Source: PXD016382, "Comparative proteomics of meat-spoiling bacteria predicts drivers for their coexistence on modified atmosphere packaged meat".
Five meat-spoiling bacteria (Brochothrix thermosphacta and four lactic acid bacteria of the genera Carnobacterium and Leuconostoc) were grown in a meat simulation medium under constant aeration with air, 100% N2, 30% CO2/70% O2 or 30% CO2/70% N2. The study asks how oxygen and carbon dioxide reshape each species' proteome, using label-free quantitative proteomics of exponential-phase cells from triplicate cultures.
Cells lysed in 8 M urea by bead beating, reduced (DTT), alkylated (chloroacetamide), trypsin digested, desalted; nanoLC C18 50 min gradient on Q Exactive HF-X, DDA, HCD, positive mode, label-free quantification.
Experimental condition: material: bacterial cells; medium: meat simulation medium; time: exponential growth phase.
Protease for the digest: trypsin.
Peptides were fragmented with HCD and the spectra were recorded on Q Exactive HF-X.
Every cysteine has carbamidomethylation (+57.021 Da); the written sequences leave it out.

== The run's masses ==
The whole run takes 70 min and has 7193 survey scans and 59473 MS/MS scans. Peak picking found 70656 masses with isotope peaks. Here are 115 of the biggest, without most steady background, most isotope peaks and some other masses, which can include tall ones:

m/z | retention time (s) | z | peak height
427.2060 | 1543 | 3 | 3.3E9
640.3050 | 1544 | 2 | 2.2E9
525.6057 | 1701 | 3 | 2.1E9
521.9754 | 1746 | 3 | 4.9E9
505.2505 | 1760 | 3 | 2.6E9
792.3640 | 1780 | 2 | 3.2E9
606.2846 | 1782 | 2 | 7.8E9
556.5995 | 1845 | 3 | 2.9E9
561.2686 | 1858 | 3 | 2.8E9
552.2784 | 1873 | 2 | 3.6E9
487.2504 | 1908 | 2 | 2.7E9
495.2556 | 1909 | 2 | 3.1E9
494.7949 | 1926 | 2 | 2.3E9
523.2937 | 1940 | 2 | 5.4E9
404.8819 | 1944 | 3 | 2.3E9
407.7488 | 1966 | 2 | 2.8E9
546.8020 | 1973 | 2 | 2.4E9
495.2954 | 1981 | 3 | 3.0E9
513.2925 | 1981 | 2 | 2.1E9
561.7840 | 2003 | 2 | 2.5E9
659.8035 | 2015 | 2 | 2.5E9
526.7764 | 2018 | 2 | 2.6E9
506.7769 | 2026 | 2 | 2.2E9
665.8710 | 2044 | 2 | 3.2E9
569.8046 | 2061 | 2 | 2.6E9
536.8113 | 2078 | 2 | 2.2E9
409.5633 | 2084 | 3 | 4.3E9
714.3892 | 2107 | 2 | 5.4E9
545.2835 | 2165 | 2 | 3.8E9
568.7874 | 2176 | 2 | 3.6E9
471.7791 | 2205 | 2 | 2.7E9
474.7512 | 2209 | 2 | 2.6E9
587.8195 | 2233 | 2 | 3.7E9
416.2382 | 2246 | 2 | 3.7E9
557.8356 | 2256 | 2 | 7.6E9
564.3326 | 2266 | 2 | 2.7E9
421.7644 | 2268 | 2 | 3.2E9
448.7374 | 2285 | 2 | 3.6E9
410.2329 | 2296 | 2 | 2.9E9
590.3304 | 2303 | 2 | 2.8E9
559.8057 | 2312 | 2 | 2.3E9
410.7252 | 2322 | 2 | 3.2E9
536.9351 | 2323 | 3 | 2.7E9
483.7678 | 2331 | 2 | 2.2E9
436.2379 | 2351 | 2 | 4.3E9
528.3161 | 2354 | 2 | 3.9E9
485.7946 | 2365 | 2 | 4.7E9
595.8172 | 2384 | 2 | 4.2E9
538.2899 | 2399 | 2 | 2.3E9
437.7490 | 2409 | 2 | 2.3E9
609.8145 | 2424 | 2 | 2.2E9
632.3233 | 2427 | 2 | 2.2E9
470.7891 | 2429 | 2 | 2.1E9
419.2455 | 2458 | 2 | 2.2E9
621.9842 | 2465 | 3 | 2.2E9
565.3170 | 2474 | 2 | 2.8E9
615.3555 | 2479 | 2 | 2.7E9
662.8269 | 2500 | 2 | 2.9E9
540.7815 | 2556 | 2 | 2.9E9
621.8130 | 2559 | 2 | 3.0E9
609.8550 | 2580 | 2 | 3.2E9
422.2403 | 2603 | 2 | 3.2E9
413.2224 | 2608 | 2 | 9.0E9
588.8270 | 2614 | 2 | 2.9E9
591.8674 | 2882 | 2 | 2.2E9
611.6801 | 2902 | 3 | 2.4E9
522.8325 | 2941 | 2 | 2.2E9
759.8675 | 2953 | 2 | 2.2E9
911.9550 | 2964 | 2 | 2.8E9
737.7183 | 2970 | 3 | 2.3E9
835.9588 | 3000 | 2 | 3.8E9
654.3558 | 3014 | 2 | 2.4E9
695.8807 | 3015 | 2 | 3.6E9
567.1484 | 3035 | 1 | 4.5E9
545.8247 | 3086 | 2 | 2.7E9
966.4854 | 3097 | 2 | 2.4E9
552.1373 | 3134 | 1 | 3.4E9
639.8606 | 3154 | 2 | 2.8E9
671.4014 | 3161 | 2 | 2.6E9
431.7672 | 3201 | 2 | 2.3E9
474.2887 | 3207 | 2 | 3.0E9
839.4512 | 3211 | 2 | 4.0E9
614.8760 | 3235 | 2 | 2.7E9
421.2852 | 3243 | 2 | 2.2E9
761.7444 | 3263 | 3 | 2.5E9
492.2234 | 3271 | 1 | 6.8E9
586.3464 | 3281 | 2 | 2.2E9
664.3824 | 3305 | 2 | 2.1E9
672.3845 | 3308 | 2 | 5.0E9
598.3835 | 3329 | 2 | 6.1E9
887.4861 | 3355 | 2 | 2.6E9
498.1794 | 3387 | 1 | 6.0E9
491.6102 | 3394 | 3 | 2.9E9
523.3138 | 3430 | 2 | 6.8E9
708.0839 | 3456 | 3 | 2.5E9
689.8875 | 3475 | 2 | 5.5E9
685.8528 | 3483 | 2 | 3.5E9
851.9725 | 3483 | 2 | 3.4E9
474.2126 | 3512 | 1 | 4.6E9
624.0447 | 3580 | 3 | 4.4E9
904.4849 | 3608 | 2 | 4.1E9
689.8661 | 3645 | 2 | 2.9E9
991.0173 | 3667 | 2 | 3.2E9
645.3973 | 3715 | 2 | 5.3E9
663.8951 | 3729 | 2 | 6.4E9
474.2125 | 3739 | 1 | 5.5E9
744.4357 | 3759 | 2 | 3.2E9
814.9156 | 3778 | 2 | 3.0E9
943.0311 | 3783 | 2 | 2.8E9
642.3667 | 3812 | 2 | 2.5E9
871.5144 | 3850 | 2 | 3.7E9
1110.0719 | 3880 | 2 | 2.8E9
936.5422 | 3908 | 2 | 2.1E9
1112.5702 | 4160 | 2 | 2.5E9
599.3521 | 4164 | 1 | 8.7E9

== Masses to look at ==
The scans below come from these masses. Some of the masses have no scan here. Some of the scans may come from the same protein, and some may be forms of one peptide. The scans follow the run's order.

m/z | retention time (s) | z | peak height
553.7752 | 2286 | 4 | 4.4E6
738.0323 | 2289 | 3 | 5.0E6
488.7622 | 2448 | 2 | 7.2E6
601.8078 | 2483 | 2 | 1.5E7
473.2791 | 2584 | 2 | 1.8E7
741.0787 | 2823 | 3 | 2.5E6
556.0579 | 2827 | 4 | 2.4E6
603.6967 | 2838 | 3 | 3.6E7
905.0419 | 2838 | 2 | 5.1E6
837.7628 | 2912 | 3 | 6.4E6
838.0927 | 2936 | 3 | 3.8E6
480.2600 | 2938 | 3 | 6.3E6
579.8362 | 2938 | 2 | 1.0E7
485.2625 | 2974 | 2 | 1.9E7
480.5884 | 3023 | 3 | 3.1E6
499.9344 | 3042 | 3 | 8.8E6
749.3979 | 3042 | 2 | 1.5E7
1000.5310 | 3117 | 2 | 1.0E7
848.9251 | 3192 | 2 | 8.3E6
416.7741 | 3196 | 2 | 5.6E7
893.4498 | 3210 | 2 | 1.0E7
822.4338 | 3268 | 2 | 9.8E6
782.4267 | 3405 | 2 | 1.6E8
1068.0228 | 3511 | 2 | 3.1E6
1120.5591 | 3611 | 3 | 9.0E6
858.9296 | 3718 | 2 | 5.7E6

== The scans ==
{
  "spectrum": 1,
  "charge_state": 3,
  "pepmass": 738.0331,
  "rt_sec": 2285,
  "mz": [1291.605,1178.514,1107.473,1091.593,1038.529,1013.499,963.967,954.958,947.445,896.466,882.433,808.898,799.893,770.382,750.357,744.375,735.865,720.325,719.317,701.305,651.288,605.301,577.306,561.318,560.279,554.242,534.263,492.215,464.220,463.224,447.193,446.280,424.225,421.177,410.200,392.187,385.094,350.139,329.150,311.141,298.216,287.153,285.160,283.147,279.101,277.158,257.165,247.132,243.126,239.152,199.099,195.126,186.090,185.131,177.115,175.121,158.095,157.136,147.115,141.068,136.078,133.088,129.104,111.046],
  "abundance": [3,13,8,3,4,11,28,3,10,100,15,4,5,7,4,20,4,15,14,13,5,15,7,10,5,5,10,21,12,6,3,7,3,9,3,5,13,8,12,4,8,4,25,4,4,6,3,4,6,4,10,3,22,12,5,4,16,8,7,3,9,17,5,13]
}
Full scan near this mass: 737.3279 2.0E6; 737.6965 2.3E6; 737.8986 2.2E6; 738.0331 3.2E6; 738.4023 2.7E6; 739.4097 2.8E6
Peak annotations:
- y1 +R, 175.121
- y4 +SLA, 446.280
- y9, 1038.529
- y13++, 744.375
- y14++ +E, 808.898
- y15++ +F, 882.433
- y16++ +Y, 963.967
- y17++ +V, 1013.499
- b2 +NA, 186.090
- b3 +V, 285.160
- y13-NH3++, 735.865
- y14-H2O++, 799.893
- y16-H2O++, 954.958
- a2, 158.095
- a3, 257.165
- Y immonium, 136.078
Likeliest peptide: NAVYFEPNHTGKYEDSLAR picked at isotope +1, probability 90%

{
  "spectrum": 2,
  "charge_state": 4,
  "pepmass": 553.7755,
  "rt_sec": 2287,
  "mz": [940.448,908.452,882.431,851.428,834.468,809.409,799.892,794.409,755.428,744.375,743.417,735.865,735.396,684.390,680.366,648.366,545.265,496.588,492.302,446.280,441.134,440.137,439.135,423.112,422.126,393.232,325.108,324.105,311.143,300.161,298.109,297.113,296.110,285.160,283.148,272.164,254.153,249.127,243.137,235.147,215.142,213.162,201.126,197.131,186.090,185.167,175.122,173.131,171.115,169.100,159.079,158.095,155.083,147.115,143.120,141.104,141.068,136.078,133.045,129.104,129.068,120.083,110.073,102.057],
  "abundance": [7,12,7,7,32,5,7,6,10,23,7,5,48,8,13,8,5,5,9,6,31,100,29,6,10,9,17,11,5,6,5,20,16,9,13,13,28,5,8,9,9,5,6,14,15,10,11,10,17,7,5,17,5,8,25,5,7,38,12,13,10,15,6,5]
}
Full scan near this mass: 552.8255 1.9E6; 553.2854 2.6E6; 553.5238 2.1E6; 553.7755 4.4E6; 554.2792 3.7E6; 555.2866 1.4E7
Peak annotations:
- y1 +R, 175.122
- y4 +SLA, 446.280
- y13++, 744.375
- y13+++, 496.588
- y15++ +FE, 882.431
- b2 +NA, 186.090
- b3 +V, 285.160
- y13-NH3++, 735.865
- y14-H2O++, 799.892
- a2, 158.095
- E immonium, 102.057
- H immonium, 110.073
- F immonium, 120.083
- Y immonium, 136.078
Likeliest peptide: NAVYFEPNHTGKYEDSLAR picked at isotope +1, probability 70%

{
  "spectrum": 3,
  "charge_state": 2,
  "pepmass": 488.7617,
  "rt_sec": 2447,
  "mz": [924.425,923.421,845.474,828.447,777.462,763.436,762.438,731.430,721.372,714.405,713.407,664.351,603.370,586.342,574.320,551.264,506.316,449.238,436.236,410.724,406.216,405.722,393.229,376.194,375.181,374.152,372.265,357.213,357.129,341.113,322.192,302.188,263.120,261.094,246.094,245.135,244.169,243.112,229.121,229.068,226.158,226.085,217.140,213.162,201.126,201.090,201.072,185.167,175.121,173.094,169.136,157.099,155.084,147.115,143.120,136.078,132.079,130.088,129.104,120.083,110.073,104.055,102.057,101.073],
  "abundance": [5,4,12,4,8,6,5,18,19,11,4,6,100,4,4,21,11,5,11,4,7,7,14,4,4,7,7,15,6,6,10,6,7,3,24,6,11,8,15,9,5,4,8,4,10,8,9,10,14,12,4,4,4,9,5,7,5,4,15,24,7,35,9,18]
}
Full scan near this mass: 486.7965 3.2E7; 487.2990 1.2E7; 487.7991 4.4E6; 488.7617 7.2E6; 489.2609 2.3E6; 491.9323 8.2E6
Peak annotations:
- y1 +R, 175.121
- y2 +F, 322.192
- y3 +A, 393.229
- y4 +L, 506.316
- y5 +P, 603.370
- y5++, 302.188
- y6 +Q, 731.430
- y7 +N, 845.474
- b2 +MN, 246.094
- b3 +Q, 374.152
- y5-NH3, 586.342
- y6-NH3, 714.405
- y7-NH3, 828.447
- b2-NH3, 229.068
- b3-NH3, 357.129
- internal NQ, 243.112
- Q immonium, 101.073
- M immonium, 104.055
- F immonium, 120.083
Likeliest peptide: MNQPLAFR, probability 99%

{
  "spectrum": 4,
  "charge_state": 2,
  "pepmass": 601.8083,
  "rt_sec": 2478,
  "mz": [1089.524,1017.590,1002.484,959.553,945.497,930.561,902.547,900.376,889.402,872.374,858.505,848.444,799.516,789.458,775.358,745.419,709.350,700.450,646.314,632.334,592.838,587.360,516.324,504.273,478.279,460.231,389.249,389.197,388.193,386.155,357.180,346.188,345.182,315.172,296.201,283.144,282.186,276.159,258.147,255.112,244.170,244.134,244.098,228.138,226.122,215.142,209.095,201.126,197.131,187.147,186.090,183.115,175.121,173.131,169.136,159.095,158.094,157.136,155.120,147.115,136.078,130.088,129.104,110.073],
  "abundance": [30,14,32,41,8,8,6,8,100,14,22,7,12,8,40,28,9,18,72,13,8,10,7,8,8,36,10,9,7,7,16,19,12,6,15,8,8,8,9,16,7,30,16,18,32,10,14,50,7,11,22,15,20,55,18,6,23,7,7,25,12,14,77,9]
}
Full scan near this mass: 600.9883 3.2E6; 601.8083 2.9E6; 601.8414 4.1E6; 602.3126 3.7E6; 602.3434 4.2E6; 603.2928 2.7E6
Peak annotations:
- y1 +R, 175.121
- y3 +GN, 346.188
- y4 +N, 460.231
- y5 +W, 646.314
- y6 +E, 775.358
- y7 +N, 889.402
- y8 +I, 1002.484
- y9 +S, 1089.524
- b2 +LS, 201.126
- y1-NH3, 158.094
- y7-NH3, 872.374
- b2-H2O, 183.115
- b3-H2O, 296.201
- a2, 173.131
- internal IN, 228.138
- internal NE, 244.098
- internal SIN, 315.172
- internal INE, 357.180
- W immonium, 159.095
Likeliest peptide: LSINEWNGNR, probability 99%
Likely co-fragmented peptide: NASMVLAAQAVK [z=2] - y1 147.115, b2 186.090, y5 516.324, y6 587.360, y8 799.516, y9 930.561, y10 1017.590

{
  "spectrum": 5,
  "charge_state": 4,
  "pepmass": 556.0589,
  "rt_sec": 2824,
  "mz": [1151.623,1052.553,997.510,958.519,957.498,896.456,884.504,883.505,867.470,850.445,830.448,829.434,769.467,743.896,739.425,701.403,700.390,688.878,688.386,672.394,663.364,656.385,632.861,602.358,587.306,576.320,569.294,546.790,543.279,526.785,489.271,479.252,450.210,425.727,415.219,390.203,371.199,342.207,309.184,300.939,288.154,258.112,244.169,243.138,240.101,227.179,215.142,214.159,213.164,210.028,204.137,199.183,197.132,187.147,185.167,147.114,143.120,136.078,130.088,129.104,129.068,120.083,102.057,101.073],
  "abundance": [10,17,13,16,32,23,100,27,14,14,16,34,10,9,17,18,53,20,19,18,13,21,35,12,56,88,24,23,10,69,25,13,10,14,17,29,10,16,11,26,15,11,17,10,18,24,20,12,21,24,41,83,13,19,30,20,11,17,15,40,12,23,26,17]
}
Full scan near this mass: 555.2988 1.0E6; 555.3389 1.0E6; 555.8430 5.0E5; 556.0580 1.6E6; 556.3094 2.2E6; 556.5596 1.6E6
Peak annotations:
- y1 +K, 147.114
- y2 +G, 204.137
- y4 +GE, 390.203
- y5 +V, 489.271
- y6 +L, 602.358
- y7 +H, 739.425
- y8 +Q, 867.470
- y10 +GQ, 1052.553
- y10++, 526.785
- y11 +V, 1151.623
- y11++, 576.320
- y12++ +I, 632.861
- b2 +MR, 288.154
- b5 +PTT, 587.306
- b6 +I, 700.390
- b7 +E, 829.434
- b7++, 415.219
- b8 +Q, 957.498
- b8++, 479.252
- y1-H2O, 129.104
- y1-NH3, 130.088
- y8-NH3, 850.445
- y8-NH3++, 425.727
- y13-NH3++, 688.386
- y18-H2O++, 958.519
- b5-H2O, 569.294
- a6, 672.394
- internal IV-CO, 185.167
- internal TI-CO, 187.147
- internal TI-H2O, 197.132
- internal IV, 213.164
- internal TI, 215.142
- internal EQ-H2O, 240.101
- internal IE, 243.138
- internal EQ, 258.112
- internal IEQ, 371.199
- Q immonium, 101.073
- E immonium, 102.057
Likeliest peptide: MRPTTIEQIVGQQHLVGEGK, probability 99%

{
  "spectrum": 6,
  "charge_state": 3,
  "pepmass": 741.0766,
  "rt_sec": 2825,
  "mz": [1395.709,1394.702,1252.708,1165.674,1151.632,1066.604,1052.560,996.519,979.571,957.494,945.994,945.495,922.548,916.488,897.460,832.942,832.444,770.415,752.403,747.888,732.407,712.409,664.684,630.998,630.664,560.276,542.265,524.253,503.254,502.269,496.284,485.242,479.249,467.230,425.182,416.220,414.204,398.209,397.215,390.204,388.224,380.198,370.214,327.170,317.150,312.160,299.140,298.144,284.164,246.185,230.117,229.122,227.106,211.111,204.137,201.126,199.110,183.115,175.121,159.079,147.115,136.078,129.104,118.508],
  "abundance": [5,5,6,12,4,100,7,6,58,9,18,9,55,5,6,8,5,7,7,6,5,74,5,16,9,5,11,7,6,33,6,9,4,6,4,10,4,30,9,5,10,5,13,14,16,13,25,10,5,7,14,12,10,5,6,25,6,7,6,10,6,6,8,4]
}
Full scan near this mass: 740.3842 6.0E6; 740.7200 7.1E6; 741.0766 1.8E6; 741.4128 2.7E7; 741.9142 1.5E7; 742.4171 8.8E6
Same neutral mass as scan 5, in a different charge state and at about the same time. The peaks in common include that scan's b8, b8++, y1, y2, y4, y10 and y11.
Peak annotations:
- y1 +K, 147.115
- y2 +G, 204.137
- y4 +GE, 390.204
- y7++ +HLV, 370.214
- y10 +GQQ, 1052.560
- y11 +V, 1151.632
- b8, 957.494
- b8++, 479.249
- y1-H2O, 129.104
- y14-H2O++, 752.403
Likeliest peptide: MRPTTIEQIVGQQHLVGEGK, probability 90%
Likely co-fragmented peptide: TGASVSGPIPLPTER [z=2] - b2 159.079, y1 175.121, b3 230.117, b4 317.150, b5 416.220, y4 502.269, b6 503.254, b7 560.276, y6 712.409, b9 770.415, y8 922.548, y9 979.571, y10 1066.604, y11 1165.674, y12 1252.708

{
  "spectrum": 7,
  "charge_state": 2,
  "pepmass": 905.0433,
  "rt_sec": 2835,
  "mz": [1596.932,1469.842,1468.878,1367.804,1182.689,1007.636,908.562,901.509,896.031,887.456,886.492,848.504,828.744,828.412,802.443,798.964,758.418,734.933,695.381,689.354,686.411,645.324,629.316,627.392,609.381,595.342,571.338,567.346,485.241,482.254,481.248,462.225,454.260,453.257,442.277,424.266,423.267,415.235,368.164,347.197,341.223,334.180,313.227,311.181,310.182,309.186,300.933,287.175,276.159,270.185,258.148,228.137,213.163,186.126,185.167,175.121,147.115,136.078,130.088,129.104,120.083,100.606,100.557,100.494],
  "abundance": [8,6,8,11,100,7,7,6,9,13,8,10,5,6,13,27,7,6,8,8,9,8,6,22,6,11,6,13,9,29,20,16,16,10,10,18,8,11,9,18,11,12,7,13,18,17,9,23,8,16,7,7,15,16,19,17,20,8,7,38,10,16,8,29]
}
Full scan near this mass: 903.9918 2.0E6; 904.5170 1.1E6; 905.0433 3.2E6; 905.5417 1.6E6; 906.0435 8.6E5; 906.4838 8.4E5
Peak annotations:
- y1 +K, 147.115
- y2 +E, 276.159
- y3 +A, 347.197
- y4 +D, 462.225
- y6 +NI, 689.354
- y7 +L, 802.443
- y8 +V, 901.509
- y11 +PAL, 1182.689
- y13 +GK, 1367.804
- y14++ +T, 734.933
- y16 +GA, 1596.932
- y16++, 798.964
- y17++ +V, 848.504
- b2 +IV, 213.163
- b3 +G, 270.185
- b4 +A, 341.223
- b5 +T, 442.277
- b7 +GK, 627.392
- b10 +PAL, 908.562
- b11 +V, 1007.636
- y1-H2O, 129.104
- y1-NH3, 130.088
- y2-H2O, 258.148
- b5-H2O, 424.266
- b7-H2O, 609.381
- a2, 185.167
- a4, 313.227
- precursor-H2O++, 896.031
- internal GK, 186.126
- internal LN, 228.137
- internal TGK, 287.175
Likeliest peptide: IVGATGKPALVLNIDAEK, probability 99%

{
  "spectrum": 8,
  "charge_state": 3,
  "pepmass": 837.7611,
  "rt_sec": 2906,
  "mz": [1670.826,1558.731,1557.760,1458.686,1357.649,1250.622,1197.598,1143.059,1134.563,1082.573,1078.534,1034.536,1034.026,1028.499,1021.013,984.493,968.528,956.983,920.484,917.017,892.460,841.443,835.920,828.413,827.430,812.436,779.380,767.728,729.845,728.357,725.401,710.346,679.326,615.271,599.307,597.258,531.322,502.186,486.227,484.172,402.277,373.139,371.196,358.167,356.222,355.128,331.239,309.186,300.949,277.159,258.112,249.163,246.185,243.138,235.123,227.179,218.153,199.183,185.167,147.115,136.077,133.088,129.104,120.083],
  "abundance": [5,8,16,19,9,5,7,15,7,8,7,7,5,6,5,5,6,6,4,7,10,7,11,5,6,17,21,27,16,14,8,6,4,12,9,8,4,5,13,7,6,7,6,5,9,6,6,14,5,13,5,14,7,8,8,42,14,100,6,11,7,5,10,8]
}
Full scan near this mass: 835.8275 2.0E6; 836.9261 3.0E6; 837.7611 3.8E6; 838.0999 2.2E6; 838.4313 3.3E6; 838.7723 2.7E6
Peak annotations:
- y1 +K, 147.115
- y2 +A, 218.153
- y3 +I, 331.239
- y4 +A, 402.277
- y5 +E, 531.322
- y7 +GH, 725.401
- y8 +S, 812.436
- y10 +GV, 968.528
- y11 +N, 1082.573
- y12 +D, 1197.598
- y13 +C, 1357.649
- y13++, 679.326
- y14 +T, 1458.686
- y14++, 729.845
- y15 +V, 1557.760
- y15++, 779.380
- y16 +I, 1670.826
- y16++, 835.920
- y17++ +L, 892.460
- y18++ +E, 956.983
- y20++ +GA, 1021.013
- y21++ +D, 1078.534
- y22++ +E, 1143.059
- b2 +LI, 227.179
- b3 +E, 356.222
- b6 +DGA, 599.307
- b7 +E, 728.357
- b8 +L, 841.443
- y1-H2O, 129.104
- b7-H2O, 710.346
- a2, 199.183
- internal IE, 243.138
- internal GAE, 258.112
- internal IED, 358.167
- internal GAEL, 371.196
- internal EDGA, 373.139
Likeliest peptide: LIEDGAELIVTCDNGVSGHEAIAK, probability 99%

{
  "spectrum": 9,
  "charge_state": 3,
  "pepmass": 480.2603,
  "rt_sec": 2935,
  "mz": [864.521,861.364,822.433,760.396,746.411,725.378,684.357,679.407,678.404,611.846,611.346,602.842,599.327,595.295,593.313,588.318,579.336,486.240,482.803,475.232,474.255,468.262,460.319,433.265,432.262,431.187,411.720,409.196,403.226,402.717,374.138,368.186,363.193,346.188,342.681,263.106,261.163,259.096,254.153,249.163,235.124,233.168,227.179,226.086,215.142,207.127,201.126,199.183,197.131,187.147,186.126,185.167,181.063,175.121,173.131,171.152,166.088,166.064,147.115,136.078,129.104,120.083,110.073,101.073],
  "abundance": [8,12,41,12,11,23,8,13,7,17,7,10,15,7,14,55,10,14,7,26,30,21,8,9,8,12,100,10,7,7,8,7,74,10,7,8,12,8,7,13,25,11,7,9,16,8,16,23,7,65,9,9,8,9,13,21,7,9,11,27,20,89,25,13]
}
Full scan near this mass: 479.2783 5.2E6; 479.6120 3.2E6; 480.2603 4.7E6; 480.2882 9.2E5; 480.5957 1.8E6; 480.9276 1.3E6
Peak annotations:
- y1 +R, 175.121
- y3 +NG, 346.188
- y4 +E, 475.232
- y5 +L, 588.318
- y6 +H, 725.378
- y6++, 363.193
- y7 +P, 822.433
- y7++, 411.720
- y8++ +L, 468.262
- y7-H2O++, 402.717
- b2-H2O, 226.086
- b3-NH3, 374.138
- b4-H2O, 486.240
- b5-H2O, 599.327
- a1, 101.073
- precursor-H2O+++, 474.255
- internal LL-CO, 199.183
- internal PH-CO, 207.127
- internal LL, 227.179
- internal FL-CO, 233.168
- internal PH, 235.124
- internal FL, 261.163
- internal DF, 263.106
- H immonium, 110.073
- F immonium, 120.083
Likeliest peptide: QDFLLPHLENGR, probability 99%

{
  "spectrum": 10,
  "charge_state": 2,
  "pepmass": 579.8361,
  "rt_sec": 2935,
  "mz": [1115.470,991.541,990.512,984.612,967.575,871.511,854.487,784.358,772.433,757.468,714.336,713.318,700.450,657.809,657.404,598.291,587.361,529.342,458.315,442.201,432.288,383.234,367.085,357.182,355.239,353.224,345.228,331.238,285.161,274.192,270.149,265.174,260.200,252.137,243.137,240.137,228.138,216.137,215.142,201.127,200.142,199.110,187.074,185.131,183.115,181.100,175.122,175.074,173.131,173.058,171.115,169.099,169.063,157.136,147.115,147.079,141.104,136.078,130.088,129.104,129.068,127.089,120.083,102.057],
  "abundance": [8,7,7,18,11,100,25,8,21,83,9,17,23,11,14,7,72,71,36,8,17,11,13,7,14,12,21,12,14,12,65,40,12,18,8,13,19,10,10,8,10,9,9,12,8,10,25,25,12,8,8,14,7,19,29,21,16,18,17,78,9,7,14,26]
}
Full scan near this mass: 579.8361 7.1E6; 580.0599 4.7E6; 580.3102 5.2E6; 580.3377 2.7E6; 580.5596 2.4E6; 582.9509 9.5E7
Peak annotations:
- y1 +R, 175.122
- y2 +V, 274.192
- y3 +A, 345.228
- y4 +L, 458.315
- y5 +E, 587.361
- y6 +L, 700.450
- y7 +G, 757.468
- y8 +N, 871.511
- b2 +SS, 175.074
- y8-NH3, 854.487
- y9-NH3, 967.575
- b3-H2O, 270.149
- b5-NH3, 442.201
- a2, 147.079
- internal LNG, 285.161
- E immonium, 102.057
Likeliest peptide: SSLNGLELAVR, probability 99%

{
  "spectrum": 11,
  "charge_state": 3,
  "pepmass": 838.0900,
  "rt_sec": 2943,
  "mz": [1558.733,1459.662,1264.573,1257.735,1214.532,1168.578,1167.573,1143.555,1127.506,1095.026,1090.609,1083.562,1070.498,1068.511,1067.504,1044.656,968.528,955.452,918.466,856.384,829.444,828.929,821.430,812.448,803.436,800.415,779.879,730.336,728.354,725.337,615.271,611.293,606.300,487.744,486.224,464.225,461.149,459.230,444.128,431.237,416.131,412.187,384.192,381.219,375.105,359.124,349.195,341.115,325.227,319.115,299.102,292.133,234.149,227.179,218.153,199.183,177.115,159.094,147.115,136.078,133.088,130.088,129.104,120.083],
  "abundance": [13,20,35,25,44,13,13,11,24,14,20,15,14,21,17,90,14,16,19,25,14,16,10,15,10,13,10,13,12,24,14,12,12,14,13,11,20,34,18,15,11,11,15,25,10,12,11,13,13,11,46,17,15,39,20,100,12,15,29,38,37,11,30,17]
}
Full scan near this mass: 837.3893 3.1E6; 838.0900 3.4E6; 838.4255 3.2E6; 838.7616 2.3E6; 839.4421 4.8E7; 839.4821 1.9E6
Compared with scan 8, this peptide measures about 0.99 Da heavier. Recurring here: scan 8's b2, b7, y1, y2 and y10. Moved by the same mass, divided by the ion's charge: scan 8's y11 to 1083.562, y14 to 1459.662, y14++ to 730.336, y15 to 1558.733, y15++ to 779.879.
Peak annotations:
- y1 +K, 147.115
- y2 +A, 218.153
- y10, 968.528
- y11 +N(+0.98), 1083.562
- y14 +TCD, 1459.662
- y14++, 730.336
- y15 +V, 1558.733
- y15++, 779.879
- y22++, 1143.555
- b2 +LI, 227.179
- b7, 728.354
- y1-H2O, 129.104
- y1-NH3, 130.088
- y21-NH3++, 1070.498
- a2, 199.183
Likeliest peptide: LIEDGAELIVTCDN(+0.98)GVSGHEAIAK, probability 90%

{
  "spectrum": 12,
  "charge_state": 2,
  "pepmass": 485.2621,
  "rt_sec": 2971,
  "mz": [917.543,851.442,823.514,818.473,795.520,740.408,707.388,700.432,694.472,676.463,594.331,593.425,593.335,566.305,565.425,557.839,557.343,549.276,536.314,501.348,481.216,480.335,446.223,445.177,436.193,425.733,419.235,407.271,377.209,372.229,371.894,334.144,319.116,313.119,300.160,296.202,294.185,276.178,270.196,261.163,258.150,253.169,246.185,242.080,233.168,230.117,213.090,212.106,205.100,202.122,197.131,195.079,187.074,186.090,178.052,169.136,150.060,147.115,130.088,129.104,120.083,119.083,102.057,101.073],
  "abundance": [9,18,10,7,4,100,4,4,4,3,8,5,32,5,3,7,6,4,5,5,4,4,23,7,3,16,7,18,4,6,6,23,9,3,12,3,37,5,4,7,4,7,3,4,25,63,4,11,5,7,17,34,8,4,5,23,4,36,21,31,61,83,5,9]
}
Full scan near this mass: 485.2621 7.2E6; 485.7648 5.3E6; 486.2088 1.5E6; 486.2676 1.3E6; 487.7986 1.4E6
Peak annotations:
- y1 +K, 147.115
- y2 +F, 294.185
- y3 +L, 407.271
- y4 +E, 536.314
- y5 +G, 593.335
- y6 +F, 740.408
- b2 +TQ, 230.117
- y1-H2O, 129.104
- y1-NH3, 130.088
- y7-NH3, 851.442
- y7-H2O++, 425.733
- b2-H2O, 212.106
- b2-NH3, 213.090
- a2, 202.122
- internal GE, 187.074
- internal FG, 205.100
- internal LF-CO, 233.168
- internal LF, 261.163
- internal GEL, 300.160
- internal FGE, 334.144
- Q immonium, 101.073
- E immonium, 102.057
- F immonium, 120.083
Likeliest peptide: TQFGELFK, probability 99%

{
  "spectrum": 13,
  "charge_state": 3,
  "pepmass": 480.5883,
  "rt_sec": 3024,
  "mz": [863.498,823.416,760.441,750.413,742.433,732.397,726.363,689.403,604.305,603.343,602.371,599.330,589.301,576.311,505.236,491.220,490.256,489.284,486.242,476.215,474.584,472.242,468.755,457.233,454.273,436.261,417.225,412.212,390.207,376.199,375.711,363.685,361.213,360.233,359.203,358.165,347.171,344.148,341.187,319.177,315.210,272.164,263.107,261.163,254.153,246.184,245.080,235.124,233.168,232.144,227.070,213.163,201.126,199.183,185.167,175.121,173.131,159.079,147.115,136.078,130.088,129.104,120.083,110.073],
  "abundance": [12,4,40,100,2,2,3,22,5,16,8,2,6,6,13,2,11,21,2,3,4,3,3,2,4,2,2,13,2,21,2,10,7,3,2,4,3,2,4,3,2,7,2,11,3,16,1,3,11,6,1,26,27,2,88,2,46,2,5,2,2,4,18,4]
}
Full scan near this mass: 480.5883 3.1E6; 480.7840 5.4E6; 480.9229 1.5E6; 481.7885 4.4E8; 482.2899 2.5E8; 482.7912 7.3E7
Against scan 9, the neutral mass is about 0.98 Da heavier. Shared peaks include that scan's y1. Moved by the same mass, divided by the ion's charge: scan 9's y3 to 347.171, y4 to 476.215, y5 to 589.301, y6 to 726.363, y6++ to 363.685.
Peak annotations:
- y1 +R, 175.121
- y2 +G, 232.144
- y3 +N(+0.98), 347.171
- y4 +E, 476.215
- y5 +L, 589.301
- y6 +H, 726.363
- y6++, 363.685
- y7 +P, 823.416
- y7++, 412.212
- y8++ +L, 468.755
- b2-NH3, 227.070
- b4-H2O, 486.242
- b5-H2O, 599.330
- b7-H2O++, 417.225
- precursor-H2O+++, 474.584
- H immonium, 110.073
- F immonium, 120.083
Likeliest peptide: QDFLLPHLEN(+0.98)GR, probability 90%

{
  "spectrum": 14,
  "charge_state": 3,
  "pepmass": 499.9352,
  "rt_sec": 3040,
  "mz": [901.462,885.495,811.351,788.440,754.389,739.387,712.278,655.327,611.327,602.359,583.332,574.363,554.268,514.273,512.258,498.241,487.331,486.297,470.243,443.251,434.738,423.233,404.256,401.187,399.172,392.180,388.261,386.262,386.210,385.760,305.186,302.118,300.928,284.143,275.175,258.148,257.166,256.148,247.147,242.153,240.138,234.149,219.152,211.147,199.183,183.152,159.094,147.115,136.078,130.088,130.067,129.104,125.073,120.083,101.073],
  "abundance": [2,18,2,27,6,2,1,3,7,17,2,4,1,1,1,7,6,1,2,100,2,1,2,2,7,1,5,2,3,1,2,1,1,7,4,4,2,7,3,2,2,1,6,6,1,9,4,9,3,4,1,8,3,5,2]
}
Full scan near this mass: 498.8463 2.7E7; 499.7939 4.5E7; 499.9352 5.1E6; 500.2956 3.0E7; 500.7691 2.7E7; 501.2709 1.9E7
Peak annotations:
- y1 +K, 147.115
- y2 +S, 234.149
- y3 +A, 305.186
- y4 +V, 404.256
- y6 +GI, 574.363
- b6, 712.278
- b7 +V, 811.351
- y1-H2O, 129.104
- y1-NH3, 130.088
- W immonium, 159.094
Likeliest peptide: SDWHEGVLGIVASK, probability 90%
Likely co-fragmented peptide: IPWDVLQK [z=2] - b2 211.147, y2 275.175, y3 388.261, y4 487.331, b4 512.258, y5 602.359, b5 611.327, y6 788.440, y7 885.495

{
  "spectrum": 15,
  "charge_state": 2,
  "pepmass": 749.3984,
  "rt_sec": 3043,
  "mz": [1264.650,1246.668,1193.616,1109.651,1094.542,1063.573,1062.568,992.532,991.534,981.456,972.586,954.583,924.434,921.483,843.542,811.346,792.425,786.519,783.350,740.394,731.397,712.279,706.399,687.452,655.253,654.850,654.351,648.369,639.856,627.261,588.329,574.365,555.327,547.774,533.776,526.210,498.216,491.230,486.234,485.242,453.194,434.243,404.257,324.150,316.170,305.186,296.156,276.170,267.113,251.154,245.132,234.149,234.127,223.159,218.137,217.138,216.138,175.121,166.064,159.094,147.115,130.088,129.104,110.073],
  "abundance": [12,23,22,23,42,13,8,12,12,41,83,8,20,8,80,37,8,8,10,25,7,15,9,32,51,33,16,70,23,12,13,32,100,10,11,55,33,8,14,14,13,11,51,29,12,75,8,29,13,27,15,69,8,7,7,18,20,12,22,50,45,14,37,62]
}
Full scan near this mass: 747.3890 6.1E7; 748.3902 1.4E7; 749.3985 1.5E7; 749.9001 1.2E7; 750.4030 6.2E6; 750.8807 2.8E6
The same neutral mass as scan 14, in a different charge state and at about the same time. Recurring here: that scan's b6, b7, y1, y2, y3, y4 and y6.
Peak annotations:
- y1 +K, 147.115
- y2 +S, 234.149
- y3 +A, 305.186
- y4 +V, 404.257
- y6 +GI, 574.365
- y7 +L, 687.452
- y8 +V, 786.519
- y9 +G, 843.542
- y10 +E, 972.586
- y11 +H, 1109.651
- y11++, 555.327
- y12++ +W, 648.369
- b4, 526.210
- b5 +E, 655.253
- b6 +G, 712.279
- b7 +V, 811.346
- b8 +L, 924.434
- b9 +G, 981.456
- b9++, 491.230
- b10 +I, 1094.542
- b10++, 547.774
- b11 +V, 1193.616
- b12 +A, 1264.650
- y1-H2O, 129.104
- y1-NH3, 130.088
- y2-H2O, 216.138
- y10-H2O, 954.583
- y12-NH3++, 639.856
- a4, 498.216
- a5, 627.261
- a7, 783.350
- precursor-H2O++, 740.394
- internal HE, 267.113
- internal WH-CO, 296.156
- internal WH, 324.150
- internal WHE, 453.194
- H immonium, 110.073
- W immonium, 159.094
Likeliest peptide: SDWHEGVLGIVASK, probability 99%

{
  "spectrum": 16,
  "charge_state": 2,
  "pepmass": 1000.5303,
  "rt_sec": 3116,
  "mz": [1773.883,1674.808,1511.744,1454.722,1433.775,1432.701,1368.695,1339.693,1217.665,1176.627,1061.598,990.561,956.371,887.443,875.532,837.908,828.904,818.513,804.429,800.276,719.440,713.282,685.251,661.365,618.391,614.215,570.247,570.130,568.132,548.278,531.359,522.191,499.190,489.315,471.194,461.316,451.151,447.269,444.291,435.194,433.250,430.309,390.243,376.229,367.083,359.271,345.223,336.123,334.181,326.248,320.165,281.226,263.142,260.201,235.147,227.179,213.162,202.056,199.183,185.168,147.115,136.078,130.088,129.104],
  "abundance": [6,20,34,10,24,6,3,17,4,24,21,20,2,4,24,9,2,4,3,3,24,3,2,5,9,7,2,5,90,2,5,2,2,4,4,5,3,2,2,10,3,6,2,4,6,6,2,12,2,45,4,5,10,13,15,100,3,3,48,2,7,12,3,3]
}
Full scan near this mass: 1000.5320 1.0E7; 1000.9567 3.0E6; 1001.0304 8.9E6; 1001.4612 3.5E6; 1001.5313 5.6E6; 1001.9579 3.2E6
Peak annotations:
- y1 +K, 147.115
- y2 +L, 260.201
- y3 +V, 359.271
- y4 +A, 430.309
- y5 +T, 531.359
- y6 +S, 618.391
- y7 +T, 719.440
- y8 +V, 818.513
- y9 +G, 875.532
- y10 +D, 990.561
- y11 +A, 1061.598
- y12 +D, 1176.627
- y13 +Y, 1339.693
- y14 +D, 1454.722
- y15 +G, 1511.744
- y16 +Y, 1674.808
- y16++, 837.908
- y17 +V, 1773.883
- y17++, 887.443
- b2 +II, 227.179
- b3 +V, 326.248
- b4 +Y, 489.315
- b6 +GD, 661.365
- y1-H2O, 129.104
- y1-NH3, 130.088
- y16-H2O++, 828.904
- a2, 199.183
- a4, 461.316
- internal IV-CO, 185.168
- internal IV, 213.162
- internal VY-CO, 235.147
- internal VY, 263.142
- internal VYG, 320.165
- internal YGD, 336.123
- internal IVY, 376.229
- internal IVYG, 433.250
- internal VYGD, 435.194
- internal GDYD, 451.151
- internal YGDY, 499.190
- Y immonium, 136.078
Likeliest peptide: IIVYGDYDADGVTSTAVLK, probability 99%

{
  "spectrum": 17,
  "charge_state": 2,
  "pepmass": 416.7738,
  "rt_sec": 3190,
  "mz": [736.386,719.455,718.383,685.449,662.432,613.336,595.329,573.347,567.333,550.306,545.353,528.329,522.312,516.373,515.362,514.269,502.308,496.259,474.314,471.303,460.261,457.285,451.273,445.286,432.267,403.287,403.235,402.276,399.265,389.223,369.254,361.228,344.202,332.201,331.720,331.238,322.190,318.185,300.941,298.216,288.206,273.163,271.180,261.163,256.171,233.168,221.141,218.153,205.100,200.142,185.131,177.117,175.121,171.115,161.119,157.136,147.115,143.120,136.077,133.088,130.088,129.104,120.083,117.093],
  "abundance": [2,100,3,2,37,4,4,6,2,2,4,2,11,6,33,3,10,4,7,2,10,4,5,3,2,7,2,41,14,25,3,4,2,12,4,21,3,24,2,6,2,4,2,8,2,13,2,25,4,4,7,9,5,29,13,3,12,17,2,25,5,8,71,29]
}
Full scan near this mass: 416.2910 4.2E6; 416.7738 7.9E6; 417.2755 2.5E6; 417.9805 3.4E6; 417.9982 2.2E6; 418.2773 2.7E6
Peak annotations:
- y1 +K, 147.115
- y2 +A, 218.153
- y3 +L, 331.238
- y4 +A, 402.276
- y5 +L, 515.362
- y6 +F, 662.432
- y6++, 331.720
- y7 +G, 719.455
- b2 +LG, 171.115
- b3 +F, 318.185
- b5 +LA, 502.308
- y1-H2O, 129.104
- y1-NH3, 130.088
- y2-H2O, 200.142
- a2, 143.120
- a5, 474.314
- internal LA-CO, 157.136
- internal LA, 185.131
- internal GF, 205.100
- internal FL-CO, 233.168
- internal ALA, 256.171
- internal FL, 261.163
- internal LAL, 298.216
- internal FLA, 332.201
- internal LALA, 369.254
- internal GFLA, 389.223
- internal FLAL, 445.286
- F immonium, 120.083
Likeliest peptide: LGFLALAK, probability 99%

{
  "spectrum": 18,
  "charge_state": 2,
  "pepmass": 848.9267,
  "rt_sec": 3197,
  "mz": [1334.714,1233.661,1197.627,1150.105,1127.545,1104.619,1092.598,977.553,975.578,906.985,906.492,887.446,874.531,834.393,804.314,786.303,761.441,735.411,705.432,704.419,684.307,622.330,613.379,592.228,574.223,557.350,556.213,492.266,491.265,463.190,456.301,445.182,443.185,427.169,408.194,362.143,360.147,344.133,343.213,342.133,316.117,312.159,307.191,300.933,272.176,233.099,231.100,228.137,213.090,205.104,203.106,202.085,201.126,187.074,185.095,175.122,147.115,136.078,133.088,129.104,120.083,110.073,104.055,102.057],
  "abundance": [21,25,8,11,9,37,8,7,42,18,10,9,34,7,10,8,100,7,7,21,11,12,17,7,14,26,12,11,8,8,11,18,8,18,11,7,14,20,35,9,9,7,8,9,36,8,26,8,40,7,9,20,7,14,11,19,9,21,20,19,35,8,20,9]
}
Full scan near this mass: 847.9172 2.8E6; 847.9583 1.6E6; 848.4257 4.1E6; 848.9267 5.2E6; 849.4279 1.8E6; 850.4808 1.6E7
Peak annotations:
- y1 +R, 175.122
- y2 +P, 272.176
- y3 +A, 343.213
- y4 +I, 456.301
- y5 +T, 557.350
- y6 +F, 704.419
- y7 +G, 761.441
- y8 +I, 874.531
- y9 +T, 975.578
- y10 +E, 1104.619
- y11 +E, 1233.661
- y12 +T, 1334.714
- b2 +ET, 231.100
- b3 +M, 362.143
- b4 +T, 463.190
- b2-H2O, 213.090
- b3-H2O, 344.133
- b4-H2O, 445.182
- b5-H2O, 574.223
- b7-H2O, 804.314
- a1, 102.057
- a2, 203.106
- internal TM-CO, 205.104
- internal TM, 233.099
- internal TEE-H2O, 342.133
- internal TEE, 360.147
- M immonium, 104.055
- F immonium, 120.083
Likeliest peptide: ETMTEETIGFTIAPR picked at isotope +1, probability 99%

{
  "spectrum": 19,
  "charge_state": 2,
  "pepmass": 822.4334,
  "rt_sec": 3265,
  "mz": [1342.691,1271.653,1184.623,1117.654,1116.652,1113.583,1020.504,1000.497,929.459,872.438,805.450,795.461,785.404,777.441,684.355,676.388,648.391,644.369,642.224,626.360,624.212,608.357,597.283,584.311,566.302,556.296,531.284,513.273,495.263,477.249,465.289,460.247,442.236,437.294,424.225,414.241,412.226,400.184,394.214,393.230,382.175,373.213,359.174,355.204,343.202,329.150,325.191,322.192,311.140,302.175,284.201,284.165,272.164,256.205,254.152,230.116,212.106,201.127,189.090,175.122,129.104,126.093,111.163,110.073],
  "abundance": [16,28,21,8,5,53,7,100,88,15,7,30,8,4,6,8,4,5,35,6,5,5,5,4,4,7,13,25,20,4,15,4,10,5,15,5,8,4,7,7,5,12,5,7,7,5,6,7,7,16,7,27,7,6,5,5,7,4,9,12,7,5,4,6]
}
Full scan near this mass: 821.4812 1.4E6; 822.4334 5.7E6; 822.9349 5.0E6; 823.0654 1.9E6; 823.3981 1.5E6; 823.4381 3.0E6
Peak annotations:
- y1 +R, 175.122
- y2 +F, 322.192
- y3 +A, 393.230
- y4 +Y, 556.296
- y5 +Q, 684.355
- y6 +T, 785.404
- y7 +S, 872.438
- y8 +G, 929.459
- y9 +A, 1000.497
- y10 +I, 1113.583
- y11 +A, 1184.623
- y12 +S, 1271.653
- y13 +A, 1342.691
- b2 +TS, 189.090
- b3 +I, 302.175
- b4 +A, 373.213
- b5 +S, 460.247
- b6 +A, 531.284
- b7 +I, 644.369
- b3-H2O, 284.165
- b4-H2O, 355.204
- b5-H2O, 442.236
- b6-H2O, 513.273
- b7-H2O, 626.360
- internal SI, 201.127
- internal TQ-H2O, 212.106
- internal TQ, 230.116
- internal SIA-H2O, 254.152
- internal SIA, 272.164
- internal IASA, 343.202
Likeliest peptide: TSIASAIAGSTQYAFR, probability 99%

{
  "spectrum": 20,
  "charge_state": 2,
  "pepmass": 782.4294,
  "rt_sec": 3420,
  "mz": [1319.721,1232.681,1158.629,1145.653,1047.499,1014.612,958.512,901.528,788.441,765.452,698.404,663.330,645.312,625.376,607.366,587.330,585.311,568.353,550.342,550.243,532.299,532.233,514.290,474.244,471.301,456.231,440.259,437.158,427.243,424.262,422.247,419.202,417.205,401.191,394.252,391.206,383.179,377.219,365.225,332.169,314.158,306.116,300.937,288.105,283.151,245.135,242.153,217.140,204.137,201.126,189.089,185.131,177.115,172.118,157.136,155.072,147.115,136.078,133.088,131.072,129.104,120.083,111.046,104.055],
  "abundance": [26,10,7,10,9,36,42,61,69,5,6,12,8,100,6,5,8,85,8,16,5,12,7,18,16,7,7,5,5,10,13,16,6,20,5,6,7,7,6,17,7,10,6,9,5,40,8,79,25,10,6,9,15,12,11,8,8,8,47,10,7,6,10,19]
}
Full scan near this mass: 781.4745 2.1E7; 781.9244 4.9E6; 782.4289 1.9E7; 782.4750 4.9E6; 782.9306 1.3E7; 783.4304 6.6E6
Peak annotations:
- y1 +K, 147.115
- y2 +G, 204.137
- y5 +PGI, 471.301
- y6 +P, 568.353
- y7 +G, 625.376
- y8 +Y, 788.441
- y9 +L, 901.528
- y10 +I, 1014.612
- y11 +M, 1145.653
- y12 +S, 1232.681
- y13 +S, 1319.721
- b2 +ML, 245.135
- b3 +S, 332.169
- b4 +S, 419.202
- b5 +M, 550.243
- b6 +I, 663.330
- y1-H2O, 129.104
- b3-H2O, 314.158
- b4-H2O, 401.191
- b5-H2O, 532.233
- a2, 217.140
- a4, 391.206
- internal LS, 201.126
- internal SSM-H2O, 288.105
- internal SSM, 306.116
- internal PPGI, 365.225
- internal PPGIG, 422.247
- M immonium, 104.055
- Y immonium, 136.078
Likeliest peptide: MLSSMILYGPPGIGK, probability 99%

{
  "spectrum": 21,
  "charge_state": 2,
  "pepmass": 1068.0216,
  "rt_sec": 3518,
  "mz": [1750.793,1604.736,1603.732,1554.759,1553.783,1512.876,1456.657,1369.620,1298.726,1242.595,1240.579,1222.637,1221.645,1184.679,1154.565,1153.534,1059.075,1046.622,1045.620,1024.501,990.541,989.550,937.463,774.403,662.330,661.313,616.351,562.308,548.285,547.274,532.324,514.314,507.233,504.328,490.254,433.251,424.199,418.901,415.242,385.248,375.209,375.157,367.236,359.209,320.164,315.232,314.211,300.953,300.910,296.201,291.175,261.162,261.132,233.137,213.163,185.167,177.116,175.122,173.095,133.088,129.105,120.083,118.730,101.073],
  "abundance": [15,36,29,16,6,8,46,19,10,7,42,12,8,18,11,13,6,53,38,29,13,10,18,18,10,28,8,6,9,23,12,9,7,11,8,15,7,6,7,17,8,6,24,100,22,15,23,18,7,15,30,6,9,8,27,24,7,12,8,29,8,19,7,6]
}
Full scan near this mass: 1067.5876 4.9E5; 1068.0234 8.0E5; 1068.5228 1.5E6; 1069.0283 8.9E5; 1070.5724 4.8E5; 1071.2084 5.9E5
Peak annotations:
- y1 +R, 175.122
- y3 +PS, 359.209
- y4 +M, 490.254
- y5 +G, 547.274
- y6 +N, 661.313
- y7 +L, 774.403
- y8 +Y, 937.463
- y9 +S, 1024.501
- y10 +E, 1153.534
- y11 +S, 1240.579
- y12 +E, 1369.620
- y13 +S, 1456.657
- y14 +F, 1603.732
- y15 +F, 1750.793
- b2 +LV, 213.163
- b3 +T, 314.211
- b4 +A, 385.248
- b5 +F, 532.324
- b3-H2O, 296.201
- b4-H2O, 367.236
- b5-H2O, 514.314
- a2, 185.167
- a5, 504.328
- internal TA, 173.095
- internal TAF, 320.164
- F immonium, 120.083
- y14 M+1, 1604.736
Likeliest peptide: LVTAFFSESESYLNGMPSR, probability 99%

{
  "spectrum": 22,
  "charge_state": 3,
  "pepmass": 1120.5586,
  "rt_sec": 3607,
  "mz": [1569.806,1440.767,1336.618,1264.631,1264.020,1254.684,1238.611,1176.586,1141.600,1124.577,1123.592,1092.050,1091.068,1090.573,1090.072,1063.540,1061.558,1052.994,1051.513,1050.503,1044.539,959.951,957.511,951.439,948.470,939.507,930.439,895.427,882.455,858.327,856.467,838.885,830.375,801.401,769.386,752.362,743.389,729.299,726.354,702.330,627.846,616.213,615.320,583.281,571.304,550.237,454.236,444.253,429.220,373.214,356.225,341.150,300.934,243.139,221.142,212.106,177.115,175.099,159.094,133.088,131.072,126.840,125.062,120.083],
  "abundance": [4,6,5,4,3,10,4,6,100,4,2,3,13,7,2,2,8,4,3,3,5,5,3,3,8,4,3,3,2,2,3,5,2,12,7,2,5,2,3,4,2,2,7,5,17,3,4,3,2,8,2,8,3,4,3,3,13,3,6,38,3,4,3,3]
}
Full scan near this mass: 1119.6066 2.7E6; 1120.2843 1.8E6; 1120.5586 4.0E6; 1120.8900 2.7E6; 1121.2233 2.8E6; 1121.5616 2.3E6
Peak annotations:
- y3 +PEK, 373.214
- y4 +A, 444.253
- y6 +GN, 615.320
- y8 +IQ, 856.467
- y9 +T, 957.511
- y10 +S, 1044.539
- y11 +P, 1141.600
- y11++, 571.304
- y12 +I, 1254.684
- y12++, 627.846
- y13 +W, 1440.767
- y14 +E, 1569.806
- y19++, 1092.050
- b6, 702.330
- b7 +V, 801.401
- b8 +F, 948.470
- b9 +I, 1061.558
- b10 +D, 1176.586
- b11 +C, 1336.618
- b14++ +PNE, 838.885
- b15++ +L, 895.427
- b16++ +E, 959.951
- b17++ +W, 1052.994
- y7-NH3, 726.354
- y9-H2O, 939.507
- y11-H2O, 1123.592
- y11-NH3, 1124.577
- b2-H2O, 212.106
- b14-NH3++, 830.375
- b16-NH3++, 951.439
- internal EL, 243.139
- internal PNE, 341.150
- internal LEW, 429.220
- internal PNEL, 454.236
- internal PNELE, 583.281
- F immonium, 120.083
- W immonium, 159.094
Likeliest peptide: TQHSTFVFIDCPNELEWIPSTIQGNAPEK picked at isotope +1, probability 99%

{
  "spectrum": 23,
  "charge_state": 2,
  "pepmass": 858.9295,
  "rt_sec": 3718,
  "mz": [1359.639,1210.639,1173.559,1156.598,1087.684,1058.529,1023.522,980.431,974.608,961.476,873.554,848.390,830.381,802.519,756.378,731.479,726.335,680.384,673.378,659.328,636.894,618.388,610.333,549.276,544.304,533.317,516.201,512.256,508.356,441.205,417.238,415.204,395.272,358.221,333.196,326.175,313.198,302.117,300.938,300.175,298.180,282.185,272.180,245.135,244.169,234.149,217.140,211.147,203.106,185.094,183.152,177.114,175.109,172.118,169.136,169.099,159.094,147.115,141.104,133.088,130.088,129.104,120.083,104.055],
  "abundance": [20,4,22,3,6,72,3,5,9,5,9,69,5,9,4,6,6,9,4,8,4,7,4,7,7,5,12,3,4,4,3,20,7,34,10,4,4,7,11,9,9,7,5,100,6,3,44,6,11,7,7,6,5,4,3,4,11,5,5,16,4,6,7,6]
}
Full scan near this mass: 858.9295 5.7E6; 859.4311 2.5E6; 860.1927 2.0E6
Peak annotations:
- y1 +K, 147.115
- y2 +W, 333.196
- y4 +TD, 549.276
- y7 +PSD, 848.390
- y8 +I, 961.476
- y9 +P, 1058.529
- y10 +D, 1173.559
- y11 +W, 1359.639
- b2 +ML, 245.135
- b3 +I, 358.221
- b4 +W, 544.304
- b5 +D, 659.328
- b6 +P, 756.378
- y1-H2O, 129.104
- y1-NH3, 130.088
- y7-H2O, 830.381
- a2, 217.140
- internal PI-CO, 183.152
- internal PS, 185.094
- internal PI, 211.147
- internal IW-CO, 272.180
- internal IPS, 298.180
- internal IW, 300.175
- internal WD, 302.117
- internal DPI, 326.175
- internal IWD, 415.204
- internal IWDP, 512.256
- internal PSDTD, 516.201
- M immonium, 104.055
- W immonium, 159.094
Likeliest peptide: MLIWDPIPSDTDWK, probability 99%

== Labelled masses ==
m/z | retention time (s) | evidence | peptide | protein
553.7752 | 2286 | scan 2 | NAVYFEPNHTGKYEDSLAR picked at isotope +1 (uncertain) | Replication-associated recombination protein A (A0A7Z8CZF9), if the peptide is right
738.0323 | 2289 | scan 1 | NAVYFEPNHTGKYEDSLAR picked at isotope +1 | Replication-associated recombination protein A (A0A7Z8CZF9)
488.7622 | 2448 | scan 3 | MNQPLAFR | Replication-associated recombination protein A (A0A7Z8CZF9)
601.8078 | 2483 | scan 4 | LSINEWNGNR | recJ
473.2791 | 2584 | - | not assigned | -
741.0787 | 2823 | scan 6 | MRPTTIEQIVGQQHLVGEGK | Replication-associated recombination protein A (A0A7Z8CZF9)
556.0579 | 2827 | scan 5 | MRPTTIEQIVGQQHLVGEGK | Replication-associated recombination protein A (A0A7Z8CZF9)
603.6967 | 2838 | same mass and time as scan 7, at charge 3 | IVGATGKPALVLNIDAEK | recJ
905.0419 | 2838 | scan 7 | IVGATGKPALVLNIDAEK | recJ
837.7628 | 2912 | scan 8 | LIEDGAELIVTCDNGVSGHEAIAK | recJ
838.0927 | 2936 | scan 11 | LIEDGAELIVTCDN(+0.98)GVSGHEAIAK | recJ
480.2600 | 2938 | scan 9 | QDFLLPHLENGR | Replication-associated recombination protein A (A0A7Z8CZF9)
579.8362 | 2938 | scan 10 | SSLNGLELAVR | Replication-associated recombination protein A (A0A7Z8CZF9)
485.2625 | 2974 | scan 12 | TQFGELFK | recJ
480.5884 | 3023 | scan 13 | QDFLLPHLEN(+0.98)GR | Replication-associated recombination protein A (A0A7Z8CZF9)
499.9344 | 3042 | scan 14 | SDWHEGVLGIVASK | recJ
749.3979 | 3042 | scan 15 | SDWHEGVLGIVASK | recJ
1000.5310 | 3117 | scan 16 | IIVYGDYDADGVTSTAVLK | recJ
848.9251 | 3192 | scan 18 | ETMTEETIGFTIAPR picked at isotope +1 | recJ
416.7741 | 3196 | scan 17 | LGFLALAK | recJ
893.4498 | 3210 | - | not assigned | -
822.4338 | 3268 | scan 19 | TSIASAIAGSTQYAFR | Replication-associated recombination protein A (A0A7Z8CZF9)
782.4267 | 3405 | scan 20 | MLSSMILYGPPGIGK | Replication-associated recombination protein A (A0A7Z8CZF9)
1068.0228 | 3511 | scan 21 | LVTAFFSESESYLNGMPSR | recJ
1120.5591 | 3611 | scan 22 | TQHSTFVFIDCPNELEWIPSTIQGNAPEK picked at isotope +1 | recJ
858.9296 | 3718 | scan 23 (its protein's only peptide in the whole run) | MLIWDPIPSDTDWK | DNA-binding protein (A0A5F0MIC2) (rests on one peptide)

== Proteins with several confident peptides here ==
- Scans 1, 3, 5, 6, 9, 10, 13, 19 and 20: 7 peptides of Replication-associated recombination protein A (CKN69_11490, A0A7Z8CZF9). These scans cover residues 1-28, 38-68, 108-119, 195-205 and 395-413 of its 425 residues. Scan 2 may belong here too.
- Scans 4, 7, 8, 11, 12, 14, 15, 16, 17, 18, 21 and 22: 10 peptides of Single-stranded-DNA-specific exonuclease RecJ (recJ, A0A7Z8CYG0). These scans cover residues 85-103, 135-158, 256-263, 270-284, 353-384, 544-553 and 624-679 of its 777 residues.